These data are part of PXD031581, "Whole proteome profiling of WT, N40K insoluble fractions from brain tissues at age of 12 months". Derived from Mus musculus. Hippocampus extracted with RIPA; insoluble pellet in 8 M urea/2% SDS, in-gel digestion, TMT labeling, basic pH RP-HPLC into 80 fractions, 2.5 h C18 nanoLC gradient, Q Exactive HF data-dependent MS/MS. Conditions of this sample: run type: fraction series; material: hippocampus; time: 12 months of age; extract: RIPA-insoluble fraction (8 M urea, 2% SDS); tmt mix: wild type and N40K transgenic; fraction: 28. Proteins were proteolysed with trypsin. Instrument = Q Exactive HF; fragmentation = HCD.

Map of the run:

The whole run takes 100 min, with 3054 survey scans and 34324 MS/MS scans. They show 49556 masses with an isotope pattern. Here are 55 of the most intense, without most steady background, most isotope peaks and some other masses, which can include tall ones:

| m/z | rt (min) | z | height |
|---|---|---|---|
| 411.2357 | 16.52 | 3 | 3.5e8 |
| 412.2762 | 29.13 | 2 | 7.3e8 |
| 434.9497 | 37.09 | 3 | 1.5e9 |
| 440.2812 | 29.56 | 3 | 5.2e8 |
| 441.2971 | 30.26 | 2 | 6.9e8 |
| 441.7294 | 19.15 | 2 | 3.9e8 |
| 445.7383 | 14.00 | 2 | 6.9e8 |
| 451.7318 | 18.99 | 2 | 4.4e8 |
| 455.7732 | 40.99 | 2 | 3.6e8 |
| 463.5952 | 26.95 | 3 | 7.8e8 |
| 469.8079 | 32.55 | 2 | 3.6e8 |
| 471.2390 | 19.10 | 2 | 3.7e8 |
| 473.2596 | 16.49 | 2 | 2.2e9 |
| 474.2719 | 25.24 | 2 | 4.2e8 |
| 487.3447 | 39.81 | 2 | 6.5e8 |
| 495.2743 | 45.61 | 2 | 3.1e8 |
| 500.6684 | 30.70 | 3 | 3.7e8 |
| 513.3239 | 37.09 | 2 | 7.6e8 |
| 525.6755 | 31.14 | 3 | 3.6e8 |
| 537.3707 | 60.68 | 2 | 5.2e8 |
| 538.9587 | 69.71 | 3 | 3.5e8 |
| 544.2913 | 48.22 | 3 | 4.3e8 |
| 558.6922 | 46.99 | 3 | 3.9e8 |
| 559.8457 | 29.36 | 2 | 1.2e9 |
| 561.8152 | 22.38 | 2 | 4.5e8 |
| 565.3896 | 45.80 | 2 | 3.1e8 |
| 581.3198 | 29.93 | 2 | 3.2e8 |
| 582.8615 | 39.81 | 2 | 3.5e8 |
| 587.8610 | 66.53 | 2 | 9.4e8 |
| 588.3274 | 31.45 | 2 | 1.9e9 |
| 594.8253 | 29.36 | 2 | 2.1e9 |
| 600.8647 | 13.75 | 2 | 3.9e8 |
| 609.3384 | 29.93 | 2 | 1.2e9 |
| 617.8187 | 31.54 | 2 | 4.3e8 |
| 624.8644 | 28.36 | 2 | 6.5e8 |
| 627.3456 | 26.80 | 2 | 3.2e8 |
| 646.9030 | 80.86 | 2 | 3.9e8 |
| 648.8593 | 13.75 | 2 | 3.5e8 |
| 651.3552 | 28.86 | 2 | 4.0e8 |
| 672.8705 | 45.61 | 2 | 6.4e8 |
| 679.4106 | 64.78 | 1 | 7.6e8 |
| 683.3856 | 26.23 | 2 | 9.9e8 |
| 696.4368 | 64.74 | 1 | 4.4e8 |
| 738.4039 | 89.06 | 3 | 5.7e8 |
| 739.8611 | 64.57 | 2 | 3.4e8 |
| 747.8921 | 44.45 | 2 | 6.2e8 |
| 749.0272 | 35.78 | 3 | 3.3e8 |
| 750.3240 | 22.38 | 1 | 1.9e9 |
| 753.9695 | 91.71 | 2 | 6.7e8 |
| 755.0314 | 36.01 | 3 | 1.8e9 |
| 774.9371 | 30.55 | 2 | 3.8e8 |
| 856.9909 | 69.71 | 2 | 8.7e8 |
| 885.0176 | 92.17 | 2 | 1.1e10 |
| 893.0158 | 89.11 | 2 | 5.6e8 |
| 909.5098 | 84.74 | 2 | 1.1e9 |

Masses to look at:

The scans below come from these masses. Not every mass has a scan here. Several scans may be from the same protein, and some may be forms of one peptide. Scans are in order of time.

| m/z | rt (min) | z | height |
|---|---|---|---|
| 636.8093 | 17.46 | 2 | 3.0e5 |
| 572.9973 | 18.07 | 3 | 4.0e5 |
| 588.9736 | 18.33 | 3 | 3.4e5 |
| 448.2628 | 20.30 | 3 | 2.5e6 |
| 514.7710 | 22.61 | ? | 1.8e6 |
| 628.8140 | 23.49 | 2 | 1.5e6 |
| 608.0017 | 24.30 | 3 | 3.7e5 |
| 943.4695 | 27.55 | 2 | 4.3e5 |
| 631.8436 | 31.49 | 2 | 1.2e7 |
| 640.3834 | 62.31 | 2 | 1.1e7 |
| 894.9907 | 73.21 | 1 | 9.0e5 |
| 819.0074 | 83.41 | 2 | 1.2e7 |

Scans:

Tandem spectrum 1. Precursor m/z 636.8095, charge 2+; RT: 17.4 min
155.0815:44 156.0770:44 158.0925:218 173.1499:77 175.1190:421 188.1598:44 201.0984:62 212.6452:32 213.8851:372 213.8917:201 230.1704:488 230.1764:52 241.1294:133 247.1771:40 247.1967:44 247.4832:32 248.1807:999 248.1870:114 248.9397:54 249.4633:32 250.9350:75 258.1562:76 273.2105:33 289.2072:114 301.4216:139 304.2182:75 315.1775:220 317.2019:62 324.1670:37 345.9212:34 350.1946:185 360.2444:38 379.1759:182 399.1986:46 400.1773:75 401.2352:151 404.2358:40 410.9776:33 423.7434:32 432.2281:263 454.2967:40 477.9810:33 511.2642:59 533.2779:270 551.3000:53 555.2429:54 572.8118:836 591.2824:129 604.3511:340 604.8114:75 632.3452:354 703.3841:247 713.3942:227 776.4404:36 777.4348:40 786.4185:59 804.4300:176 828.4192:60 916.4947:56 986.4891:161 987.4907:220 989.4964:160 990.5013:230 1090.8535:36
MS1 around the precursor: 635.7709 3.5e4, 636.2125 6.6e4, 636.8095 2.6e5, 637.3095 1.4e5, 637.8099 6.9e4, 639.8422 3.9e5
Candidate sequences:
* [+229.1629]-SDTVATM[+15.9949]M[+15.9949]R [99%]
Protein: SH3 and multiple ankyrin repeat domains protein 2 (Shank2, Q80Z38)
Peak labels: 230.1704 [whole tag], 175.1190 [y1], 632.3452 [b4], 604.3511 [a4], 533.2779 [b3], 432.2281 [b2], 703.3841 [b5], 158.0925 [y1-NH3], 804.4300 [b6], 289.2072 [a1], 258.1562 [y2-CH4SO], 604.8114 [precursor-CH4SO²⁺], 317.2019 [b1], 786.4185 [b6-H2O], 404.2358 [a2], 776.4404 [a6]

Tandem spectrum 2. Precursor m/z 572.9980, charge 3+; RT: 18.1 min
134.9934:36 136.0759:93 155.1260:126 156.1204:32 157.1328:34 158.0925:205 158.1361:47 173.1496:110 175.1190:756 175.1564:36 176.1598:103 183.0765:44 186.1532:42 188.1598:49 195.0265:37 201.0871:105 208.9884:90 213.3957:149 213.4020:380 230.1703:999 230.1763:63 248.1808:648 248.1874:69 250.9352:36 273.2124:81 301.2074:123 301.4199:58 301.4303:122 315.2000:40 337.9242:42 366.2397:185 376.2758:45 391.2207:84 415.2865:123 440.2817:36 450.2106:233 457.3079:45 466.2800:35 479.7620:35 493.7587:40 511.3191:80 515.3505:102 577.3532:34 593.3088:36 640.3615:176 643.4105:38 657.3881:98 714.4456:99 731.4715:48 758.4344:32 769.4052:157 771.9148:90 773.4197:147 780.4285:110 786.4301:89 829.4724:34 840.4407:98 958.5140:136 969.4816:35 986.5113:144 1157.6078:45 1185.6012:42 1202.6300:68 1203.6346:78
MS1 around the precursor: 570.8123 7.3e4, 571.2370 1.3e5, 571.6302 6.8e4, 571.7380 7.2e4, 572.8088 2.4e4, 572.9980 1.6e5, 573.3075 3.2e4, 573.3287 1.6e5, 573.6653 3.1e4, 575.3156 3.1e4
Candidate sequences:
* [+229.1629]-ARAEEAEAQK[+229.1629]R [99%]
Protein: Plectin (Plec, Q9QXS1)
Peak labels: 230.1703 [whole tag], 175.1190 [y1], 158.0925 [y1-NH3], 366.2397 [y4²⁺], 640.3615 [b4-NH3], 769.4052 [b5-NH3], 986.5113 [b7], 958.5140 [a7], 301.2074 [b1], 515.3505 [y2-NH3], 714.4456 [y4-NH3], 657.3881 [b4], 840.4407 [b6-NH3], 786.4301 [b5], 273.2124 [a1], 511.3191 [b3-NH3], 731.4715 [y4], 1157.6078 [a9], 457.3079 [b2], 1185.6012 [b9], 493.7587 [b7²⁺], 643.4105 [y3-NH3], 440.2817 [b2-NH3], 593.3088 [b9²⁺], 466.2800 [y6²⁺], 969.4816 [b7-NH3], 758.4344 [a5]

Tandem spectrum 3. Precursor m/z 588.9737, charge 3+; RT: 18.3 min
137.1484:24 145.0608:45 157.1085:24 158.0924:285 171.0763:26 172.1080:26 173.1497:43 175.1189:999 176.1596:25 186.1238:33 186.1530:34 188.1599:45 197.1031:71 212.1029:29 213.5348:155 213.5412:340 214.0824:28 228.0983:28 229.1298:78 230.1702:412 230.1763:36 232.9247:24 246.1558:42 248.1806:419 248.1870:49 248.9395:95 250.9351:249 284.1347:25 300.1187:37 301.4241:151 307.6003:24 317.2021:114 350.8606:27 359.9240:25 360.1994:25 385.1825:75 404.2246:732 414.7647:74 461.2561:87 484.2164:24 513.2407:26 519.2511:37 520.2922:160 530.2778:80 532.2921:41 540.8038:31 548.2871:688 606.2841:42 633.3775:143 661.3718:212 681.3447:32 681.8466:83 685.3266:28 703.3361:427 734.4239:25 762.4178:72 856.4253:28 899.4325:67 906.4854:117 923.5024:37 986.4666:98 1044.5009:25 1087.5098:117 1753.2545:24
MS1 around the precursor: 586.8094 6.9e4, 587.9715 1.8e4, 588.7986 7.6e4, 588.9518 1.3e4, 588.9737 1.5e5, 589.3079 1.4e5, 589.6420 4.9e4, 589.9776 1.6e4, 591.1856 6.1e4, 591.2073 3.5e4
Candidate sequences:
* [+229.1629]-SSGSITSGRPSDGTAR [99%]
Protein: PDZ domain-containing protein 2 (Pdzd2, E9Q1M1)
Peak labels: 175.1189 [y1], 404.2246 [y4], 548.2871 [b4], 703.3361 [y7], 230.1702 [whole tag], 158.0924 [y1-NH3], 661.3718 [b5], 520.2922 [a4], 633.3775 [a5], 1087.5098 [y11-NH3], 317.2021 [b1], 986.4666 [y10-NH3], 461.2561 [b3], 530.2778 [b4-H2O], 229.1298 [y2-NH3], 762.4178 [b6], 899.4325 [y9-NH3], 145.0608 [SG internal], 606.2841 [y6], 246.1558 [y2], 300.1187 [PSD internal], 519.2511 [y5], 681.3447 [b12²⁺], 685.3266 [y7-H2O], 734.4239 [a6], 157.1085 [y1-H2O]

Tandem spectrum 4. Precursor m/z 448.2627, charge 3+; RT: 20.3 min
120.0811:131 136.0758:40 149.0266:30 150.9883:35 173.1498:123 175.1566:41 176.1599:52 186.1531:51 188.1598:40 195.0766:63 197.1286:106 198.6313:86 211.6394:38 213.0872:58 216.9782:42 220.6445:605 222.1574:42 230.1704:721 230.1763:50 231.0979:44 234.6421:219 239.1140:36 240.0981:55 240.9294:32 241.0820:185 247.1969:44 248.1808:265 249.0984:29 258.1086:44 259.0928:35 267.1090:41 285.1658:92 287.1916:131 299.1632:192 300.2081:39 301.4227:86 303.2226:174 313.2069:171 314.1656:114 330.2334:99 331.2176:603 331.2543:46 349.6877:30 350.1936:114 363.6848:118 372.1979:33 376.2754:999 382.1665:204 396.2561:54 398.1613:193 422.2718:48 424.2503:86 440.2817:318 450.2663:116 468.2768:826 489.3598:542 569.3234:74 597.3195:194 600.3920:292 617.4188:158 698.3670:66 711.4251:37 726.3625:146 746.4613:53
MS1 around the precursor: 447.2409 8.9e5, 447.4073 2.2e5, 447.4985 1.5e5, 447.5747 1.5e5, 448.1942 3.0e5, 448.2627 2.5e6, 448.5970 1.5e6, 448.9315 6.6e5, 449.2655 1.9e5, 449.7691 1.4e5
Candidate sequences:
* [+229.1629]-THEEQLK[+229.1629] [99%]
Protein: Plectin (Plec, Q9QXS1)
Peak labels: 376.2754 [y1], 468.2768 [b2], 230.1704 [whole tag], 331.2176 [b1], 489.3598 [y2], 440.2817 [a2], 600.3920 [y3-NH3], 234.6421 [b2²⁺], 597.3195 [b3], 299.1632 [b3²⁺], 241.0820 [EE-H2O internal], 303.2226 [a1], 617.4188 [y3], 726.3625 [b4], 363.6848 [b4²⁺], 450.2663 [b2-H2O], 569.3234 [a3], 698.3670 [a4], 240.0981 [EQ-H2O internal], 746.4613 [y4], 258.1086 [EQ internal], 231.0979 [EE-CO internal], 267.1090 [HE internal], 239.1140 [HE-CO internal], 259.0928 [EE internal], 249.0984 [HE-H2O internal]

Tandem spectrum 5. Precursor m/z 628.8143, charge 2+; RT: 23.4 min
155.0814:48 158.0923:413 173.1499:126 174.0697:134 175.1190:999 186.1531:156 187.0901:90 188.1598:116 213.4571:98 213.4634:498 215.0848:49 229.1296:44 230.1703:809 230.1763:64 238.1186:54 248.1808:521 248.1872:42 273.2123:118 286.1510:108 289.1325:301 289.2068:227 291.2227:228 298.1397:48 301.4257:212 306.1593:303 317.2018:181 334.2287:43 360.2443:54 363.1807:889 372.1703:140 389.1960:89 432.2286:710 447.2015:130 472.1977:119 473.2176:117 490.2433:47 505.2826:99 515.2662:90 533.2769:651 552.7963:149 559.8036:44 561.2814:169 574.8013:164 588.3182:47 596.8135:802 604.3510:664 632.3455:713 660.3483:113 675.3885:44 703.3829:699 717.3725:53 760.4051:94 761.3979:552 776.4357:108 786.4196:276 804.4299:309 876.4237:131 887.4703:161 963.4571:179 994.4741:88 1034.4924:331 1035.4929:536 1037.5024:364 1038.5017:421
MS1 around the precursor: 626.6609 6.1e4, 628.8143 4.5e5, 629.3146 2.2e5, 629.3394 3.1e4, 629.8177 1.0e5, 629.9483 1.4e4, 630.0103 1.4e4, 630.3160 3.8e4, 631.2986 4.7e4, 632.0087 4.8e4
Relative to scan 1, the neutral mass is about 15.99 Da lighter. Recurring here: scan 1's b1, b2, b3, b4, b5, b6 and y1.
Candidate sequences:
* [+229.1629]-SDTVATM[+15.9949]MR [98%]
Protein: SH3 and multiple ankyrin repeat domains protein 2 (Shank2, Q80Z38)
Peak labels: 175.1190 [y1], 230.1703 [whole tag], 596.8135 [precursor-CH4SO²⁺], 632.3455 [b4], 432.2286 [b2], 703.3829 [b5], 604.3510 [a4], 533.2769 [b3], 761.3979 [y7-CH4SO], 158.0923 [y1-NH3], 804.4299 [b6], 306.1593 [y2], 289.1325 [y2-NH3], 786.4196 [b6-H2O], 289.2068 [a1], 317.2018 [b1], 561.2814 [y5-CH4SO], 887.4703 [b7-CH4SO], 876.4237 [y8-CH4SO], 660.3483 [y6-CH4SO], 776.4357 [a6], 505.2826 [a3], 515.2662 [b3-H2O], 389.1960 [y3-CH4SO], 490.2433 [y4-CH4SO], 675.3885 [a5]

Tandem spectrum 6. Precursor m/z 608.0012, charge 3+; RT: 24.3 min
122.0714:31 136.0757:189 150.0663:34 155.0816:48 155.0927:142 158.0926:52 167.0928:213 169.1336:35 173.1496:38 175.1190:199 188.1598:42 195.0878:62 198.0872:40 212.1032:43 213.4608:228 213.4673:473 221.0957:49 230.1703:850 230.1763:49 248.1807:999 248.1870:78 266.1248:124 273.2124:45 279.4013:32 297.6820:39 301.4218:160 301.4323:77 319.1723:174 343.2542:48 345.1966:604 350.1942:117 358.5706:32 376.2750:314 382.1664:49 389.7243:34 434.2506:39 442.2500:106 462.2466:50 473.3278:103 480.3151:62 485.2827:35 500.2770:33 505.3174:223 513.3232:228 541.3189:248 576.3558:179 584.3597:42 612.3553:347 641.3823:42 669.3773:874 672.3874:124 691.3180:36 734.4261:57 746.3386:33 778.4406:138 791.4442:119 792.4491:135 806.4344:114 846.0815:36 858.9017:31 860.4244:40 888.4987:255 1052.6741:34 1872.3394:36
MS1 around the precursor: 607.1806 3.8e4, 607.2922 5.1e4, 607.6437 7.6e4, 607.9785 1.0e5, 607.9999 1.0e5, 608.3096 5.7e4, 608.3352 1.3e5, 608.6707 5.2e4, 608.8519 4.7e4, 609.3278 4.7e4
Candidate sequences:
* [+229.1629]-DPVAGHQPGGTAEK[+229.1629] [99%]
Protein: PDZ domain-containing protein 2 (Pdzd2, E9Q1M1)
Peak labels: 669.3773 [b5], 230.1703 [whole tag], 345.1966 [b1], 612.3553 [b4], 376.2750 [y1], 888.4987 [y7], 541.3189 [b3], 513.3232 [a3], 505.3174 [y2], 576.3558 [y3], 778.4406 [a6], 266.1248 [AGH internal], 791.4442 [y6], 806.4344 [b6], 442.2500 [b2], 734.4261 [y5], 462.2466 [PVAGH internal], 212.1032 [PGG internal], 641.3823 [a5], 584.3597 [a4]

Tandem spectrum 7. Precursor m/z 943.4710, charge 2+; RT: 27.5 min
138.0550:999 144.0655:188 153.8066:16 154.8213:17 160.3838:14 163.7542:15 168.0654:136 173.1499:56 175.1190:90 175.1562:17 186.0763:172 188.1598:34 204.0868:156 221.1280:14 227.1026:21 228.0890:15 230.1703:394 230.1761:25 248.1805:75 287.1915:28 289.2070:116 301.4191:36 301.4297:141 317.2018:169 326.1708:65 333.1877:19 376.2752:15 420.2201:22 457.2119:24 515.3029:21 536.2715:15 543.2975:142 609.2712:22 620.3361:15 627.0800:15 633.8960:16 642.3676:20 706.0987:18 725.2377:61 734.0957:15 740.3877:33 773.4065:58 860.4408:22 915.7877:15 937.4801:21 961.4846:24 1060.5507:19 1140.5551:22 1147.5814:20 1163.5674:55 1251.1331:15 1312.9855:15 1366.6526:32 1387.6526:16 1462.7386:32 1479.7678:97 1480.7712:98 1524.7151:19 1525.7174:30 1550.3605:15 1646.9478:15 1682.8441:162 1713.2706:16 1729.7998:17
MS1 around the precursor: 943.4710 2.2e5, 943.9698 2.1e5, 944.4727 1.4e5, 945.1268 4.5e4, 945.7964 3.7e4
Candidate sequences:
* [+229.1629]-SPEVMSTVSGTR + O-linked sugar of composition HexNAc2 (+406.159 Da) (site open) [90%]
Protein: SH3 and multiple ankyrin repeat domains protein 2 (Shank2, Q80Z38)
Peak labels: 138.0550 [HexNAc fragment oxonium], 230.1703 [whole tag], 144.0655 [HexNAc fragment oxonium], 186.0763 [HexNAc-H2O oxonium], 317.2018 [b1], 1682.8441 [Y1], 204.0868 [HexNAc oxonium], 543.2975 [b3], 168.0654 [HexNAc-2H2O oxonium], 289.2070 [a1], 1480.7712 [Y0 iso1], 1479.7678 [Y0], 175.1190 [y1], 326.1708 [PEV internal], 773.4065 [b5], 1163.5674 [y11], 740.3877 [Y0²⁺], 961.4846 [b7], 457.2119 [PEVM internal], 860.4408 [b6], 420.2201 [y4], 515.3029 [a3], 937.4801 [y9], 227.1026 [PE internal], 1147.5814 [b9], 642.3676 [b4], 1060.5507 [b8], 333.1877 [y3], 620.3361 [y6]

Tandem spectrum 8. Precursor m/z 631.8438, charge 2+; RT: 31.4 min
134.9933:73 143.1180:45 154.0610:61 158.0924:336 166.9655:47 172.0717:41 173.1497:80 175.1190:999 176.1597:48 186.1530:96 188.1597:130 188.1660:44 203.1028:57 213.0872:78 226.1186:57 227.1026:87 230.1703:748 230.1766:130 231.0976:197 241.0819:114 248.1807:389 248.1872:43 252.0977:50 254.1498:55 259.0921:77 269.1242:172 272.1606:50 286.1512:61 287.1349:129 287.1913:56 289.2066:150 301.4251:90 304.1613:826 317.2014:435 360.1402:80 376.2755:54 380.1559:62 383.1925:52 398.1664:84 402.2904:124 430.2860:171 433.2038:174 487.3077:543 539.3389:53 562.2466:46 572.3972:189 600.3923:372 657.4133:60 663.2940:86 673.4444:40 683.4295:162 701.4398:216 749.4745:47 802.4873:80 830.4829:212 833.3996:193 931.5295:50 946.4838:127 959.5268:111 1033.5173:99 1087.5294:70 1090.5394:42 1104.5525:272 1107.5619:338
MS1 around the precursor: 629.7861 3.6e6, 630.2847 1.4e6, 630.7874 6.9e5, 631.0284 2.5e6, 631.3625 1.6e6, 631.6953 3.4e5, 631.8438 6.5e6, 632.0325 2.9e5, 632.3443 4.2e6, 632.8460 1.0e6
Candidate sequences:
* [+229.1629]-SLGITEEER [50%]
* [+229.1629]-LSGITEEER [25%]
* something unlisted [25%]
Peak labels, taking the likeliest candidate: 175.1190 [y1], 304.1613 [y2], 230.1703 [whole tag], 487.3077 [b3], 317.2014 [b1], 600.3923 [b4], 158.0924 [y1-NH3], 701.4398 [b5], 830.4829 [b6], 231.0976 [TE internal], 833.3996 [y7], 572.3972 [a4], 433.2038 [y3], 430.2860 [b2], 683.4295 [b5-H2O], 289.2066 [a1], 287.1349 [y2-NH3], 946.4838 [y8], 402.2904 [a2], 241.0819 [EE-H2O internal], 959.5268 [b7], 663.2940 [y5], 360.1402 [TEE internal], 802.4873 [a6], 213.0872 [TE-H2O internal], 259.0921 [EE internal], 286.1512 [y2-H2O], 203.1028 [TE-CO internal], 254.1498 [GIT-H2O internal], 272.1606 [GIT internal], 931.5295 [a7], 562.2466 [y4], 673.4444 [a5]

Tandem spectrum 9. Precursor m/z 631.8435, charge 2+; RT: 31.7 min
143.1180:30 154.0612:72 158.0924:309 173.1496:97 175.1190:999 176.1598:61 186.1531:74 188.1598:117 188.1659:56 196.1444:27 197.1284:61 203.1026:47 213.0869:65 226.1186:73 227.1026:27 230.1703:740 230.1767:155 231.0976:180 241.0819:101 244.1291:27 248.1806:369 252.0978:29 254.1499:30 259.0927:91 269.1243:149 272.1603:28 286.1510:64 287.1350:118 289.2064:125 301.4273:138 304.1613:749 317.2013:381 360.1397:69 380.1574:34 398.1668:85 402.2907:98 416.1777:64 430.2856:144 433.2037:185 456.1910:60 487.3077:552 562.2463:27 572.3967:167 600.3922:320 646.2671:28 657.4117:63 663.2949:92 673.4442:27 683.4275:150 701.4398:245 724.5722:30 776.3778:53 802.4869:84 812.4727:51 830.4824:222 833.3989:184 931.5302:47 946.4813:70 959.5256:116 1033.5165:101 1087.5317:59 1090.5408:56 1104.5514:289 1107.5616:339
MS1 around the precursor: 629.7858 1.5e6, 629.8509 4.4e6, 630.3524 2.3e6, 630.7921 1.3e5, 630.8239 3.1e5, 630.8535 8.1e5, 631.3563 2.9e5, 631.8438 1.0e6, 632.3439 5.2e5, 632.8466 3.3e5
Candidate sequences:
* [+229.1629]-SLGITEEER [55%]
* [+229.1629]-LSGITEEER [20%]
* something unlisted [25%]
Peak labels, taking the likeliest candidate: 175.1190 [y1], 304.1613 [y2], 230.1703 [whole tag], 487.3077 [b3], 317.2013 [b1], 600.3922 [b4], 158.0924 [y1-NH3], 701.4398 [b5], 830.4824 [b6], 433.2037 [y3], 833.3989 [y7], 231.0976 [TE internal], 572.3967 [a4], 683.4275 [b5-H2O], 430.2856 [b2], 289.2064 [a1], 287.1350 [y2-NH3], 959.5256 [b7], 241.0819 [EE-H2O internal], 402.2907 [a2], 663.2949 [y5], 259.0927 [EE internal], 802.4869 [a6], 946.4813 [y8], 360.1397 [TEE internal], 213.0869 [TE-H2O internal], 416.1777 [y3-NH3], 286.1510 [y2-H2O], 776.3778 [y6], 812.4727 [b6-H2O], 203.1026 [TE-CO internal], 931.5302 [a7], 254.1499 [GIT-H2O internal], 646.2671 [y5-NH3], 272.1603 [GIT internal], 562.2463 [y4], 673.4442 [a5]

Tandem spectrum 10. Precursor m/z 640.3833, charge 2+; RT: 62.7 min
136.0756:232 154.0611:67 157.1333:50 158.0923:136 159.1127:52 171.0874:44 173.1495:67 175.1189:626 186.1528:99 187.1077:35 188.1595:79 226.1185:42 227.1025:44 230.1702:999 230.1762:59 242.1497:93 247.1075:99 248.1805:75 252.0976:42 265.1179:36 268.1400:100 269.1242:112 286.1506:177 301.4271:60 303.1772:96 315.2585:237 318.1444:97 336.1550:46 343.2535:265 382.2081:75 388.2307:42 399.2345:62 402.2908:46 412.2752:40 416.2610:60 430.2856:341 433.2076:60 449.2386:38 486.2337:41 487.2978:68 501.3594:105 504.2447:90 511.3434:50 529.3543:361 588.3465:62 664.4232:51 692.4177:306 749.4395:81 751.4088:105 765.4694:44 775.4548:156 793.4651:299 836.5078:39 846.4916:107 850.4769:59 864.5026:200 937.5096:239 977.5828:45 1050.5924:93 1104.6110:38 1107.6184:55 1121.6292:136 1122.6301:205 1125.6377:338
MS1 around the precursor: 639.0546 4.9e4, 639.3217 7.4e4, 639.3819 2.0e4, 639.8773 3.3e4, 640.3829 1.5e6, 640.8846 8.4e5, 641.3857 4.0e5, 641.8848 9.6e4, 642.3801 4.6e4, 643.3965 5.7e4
Candidate sequences:
* [+229.1629]-LSVYTALQR [99%]
Protein: Plectin (Plec, Q9QXS1)
Peak labels: 230.1702 [whole tag], 175.1189 [y1], 529.3543 [b3], 430.2856 [b2], 692.4177 [b4], 793.4651 [b5], 343.2535 [b1], 937.5096 [y8], 315.2585 [a1], 136.0756 [Imm-Y], 864.5026 [b6], 286.1506 [y2-NH3], 775.4548 [b5-H2O], 158.0923 [y1-NH3], 846.4916 [b6-H2O], 501.3594 [a3], 751.4088 [y6], 247.1075 [YT-H2O internal], 318.1444 [YTA-H2O internal], 303.1772 [y2], 242.1497 [LQ internal], 487.2978 [y4], 588.3465 [y5], 399.2345 [y3-NH3], 416.2610 [y3], 850.4769 [y7], 159.1127 [SV-CO internal], 664.4232 [a4], 511.3434 [b3-H2O], 402.2908 [a2], 336.1550 [YTA internal], 977.5828 [b7], 765.4694 [a5], 412.2752 [b2-H2O], 836.5078 [a6], 449.2386 [YTAL internal], 265.1179 [YT internal], 187.1077 [SV internal]

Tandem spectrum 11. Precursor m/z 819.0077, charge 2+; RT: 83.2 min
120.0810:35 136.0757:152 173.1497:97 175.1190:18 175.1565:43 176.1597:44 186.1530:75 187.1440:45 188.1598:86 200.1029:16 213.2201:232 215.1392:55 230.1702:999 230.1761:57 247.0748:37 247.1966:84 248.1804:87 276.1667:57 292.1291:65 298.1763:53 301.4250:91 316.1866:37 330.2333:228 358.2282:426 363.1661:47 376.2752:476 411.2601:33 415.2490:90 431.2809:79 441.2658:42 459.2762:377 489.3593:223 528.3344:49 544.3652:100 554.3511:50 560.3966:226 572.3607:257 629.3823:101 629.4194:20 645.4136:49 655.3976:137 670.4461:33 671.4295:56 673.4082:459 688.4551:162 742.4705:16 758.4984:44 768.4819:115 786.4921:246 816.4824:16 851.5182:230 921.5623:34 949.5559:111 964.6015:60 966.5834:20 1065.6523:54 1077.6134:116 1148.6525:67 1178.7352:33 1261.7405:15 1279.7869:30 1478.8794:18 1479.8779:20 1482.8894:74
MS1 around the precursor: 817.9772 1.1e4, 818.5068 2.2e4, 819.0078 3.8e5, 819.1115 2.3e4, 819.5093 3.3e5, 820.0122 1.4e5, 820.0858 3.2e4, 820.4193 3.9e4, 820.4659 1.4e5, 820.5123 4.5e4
Candidate sequences:
* [+229.1629]-QTLTIYQALK[+229.1629] [99%]
Protein: Plectin (Plec, Q9QXS1)
Peak labels: 230.1702 [whole tag], 376.2752 [y1], 673.4082 [b4], 358.2282 [b1], 459.2762 [b2], 572.3607 [b3], 786.4921 [b5], 851.5182 [y5], 330.2333 [a1], 560.3966 [y3], 489.3593 [y2], 688.4551 [y4], 136.0757 [Imm-Y], 655.3976 [b4-H2O], 1077.6134 [b7], 768.4819 [b5-H2O], 949.5559 [b6], 544.3652 [a3], 431.2809 [a2], 1148.6525 [b8], 292.1291 [YQ internal], 964.6015 [y6], 671.4295 [y4-NH3], 215.1392 [TL internal], 1065.6523 [y7], 298.1763 [TLT-H2O internal], 554.3511 [b3-H2O], 645.4136 [a4], 363.1661 [YQA internal], 187.1440 [TL-CO internal], 758.4984 [a5], 441.2658 [b2-H2O], 316.1866 [TLT internal], 921.5623 [a6], 1178.7352 [y8], 670.4461 [y4-H2O], 1279.7869 [y9], 200.1029 [QA internal], 1261.7405 [b9]

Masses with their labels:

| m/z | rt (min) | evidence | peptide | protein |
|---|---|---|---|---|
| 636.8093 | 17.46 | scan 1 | [+229.1629]-SDTVATM[+15.9949]M[+15.9949]R | Shank2 |
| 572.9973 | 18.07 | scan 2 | [+229.1629]-ARAEEAEAQK[+229.1629]R | Plec |
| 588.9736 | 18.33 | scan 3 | [+229.1629]-SSGSITSGRPSDGTAR | Pdzd2 |
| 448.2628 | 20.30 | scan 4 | [+229.1629]-THEEQLK[+229.1629] | Plec |
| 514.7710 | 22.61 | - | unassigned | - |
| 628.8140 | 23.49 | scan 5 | [+229.1629]-SDTVATM[+15.9949]MR | Shank2 |
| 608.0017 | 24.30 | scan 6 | [+229.1629]-DPVAGHQPGGTAEK[+229.1629] | Pdzd2 |
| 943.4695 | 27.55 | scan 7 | [+229.1629]-SPEVMSTVSGTR + O-linked sugar of composition HexNAc2 (+406.159 Da) (site open) | Shank2 |
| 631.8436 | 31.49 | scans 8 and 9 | [+229.1629]-SLGITEEER (uncertain) | - |
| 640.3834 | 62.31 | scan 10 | [+229.1629]-LSVYTALQR | Plec |
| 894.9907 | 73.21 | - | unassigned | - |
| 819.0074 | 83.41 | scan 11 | [+229.1629]-QTLTIYQALK[+229.1629] | Plec |

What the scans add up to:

- Scans 1, 5 and 7: 2 peptides of SH3 and multiple ankyrin repeat domains protein 2 (Shank2, Q80Z38). These scans cover residues 564-572 and 1286-1297 of its 1476 residues.
- Scans 2, 4, 10 and 11: 4 peptides of Plectin (Plec, Q9QXS1). These scans cover residues 1252-1258, 1625-1635, 2854-2862 and 3846-3855 of its 4691 residues.
- Scans 3 and 6: 2 peptides of PDZ domain-containing protein 2 (Pdzd2, E9Q1M1). These scans cover residues 1161-1174 and 2320-2335 of its 2796 residues.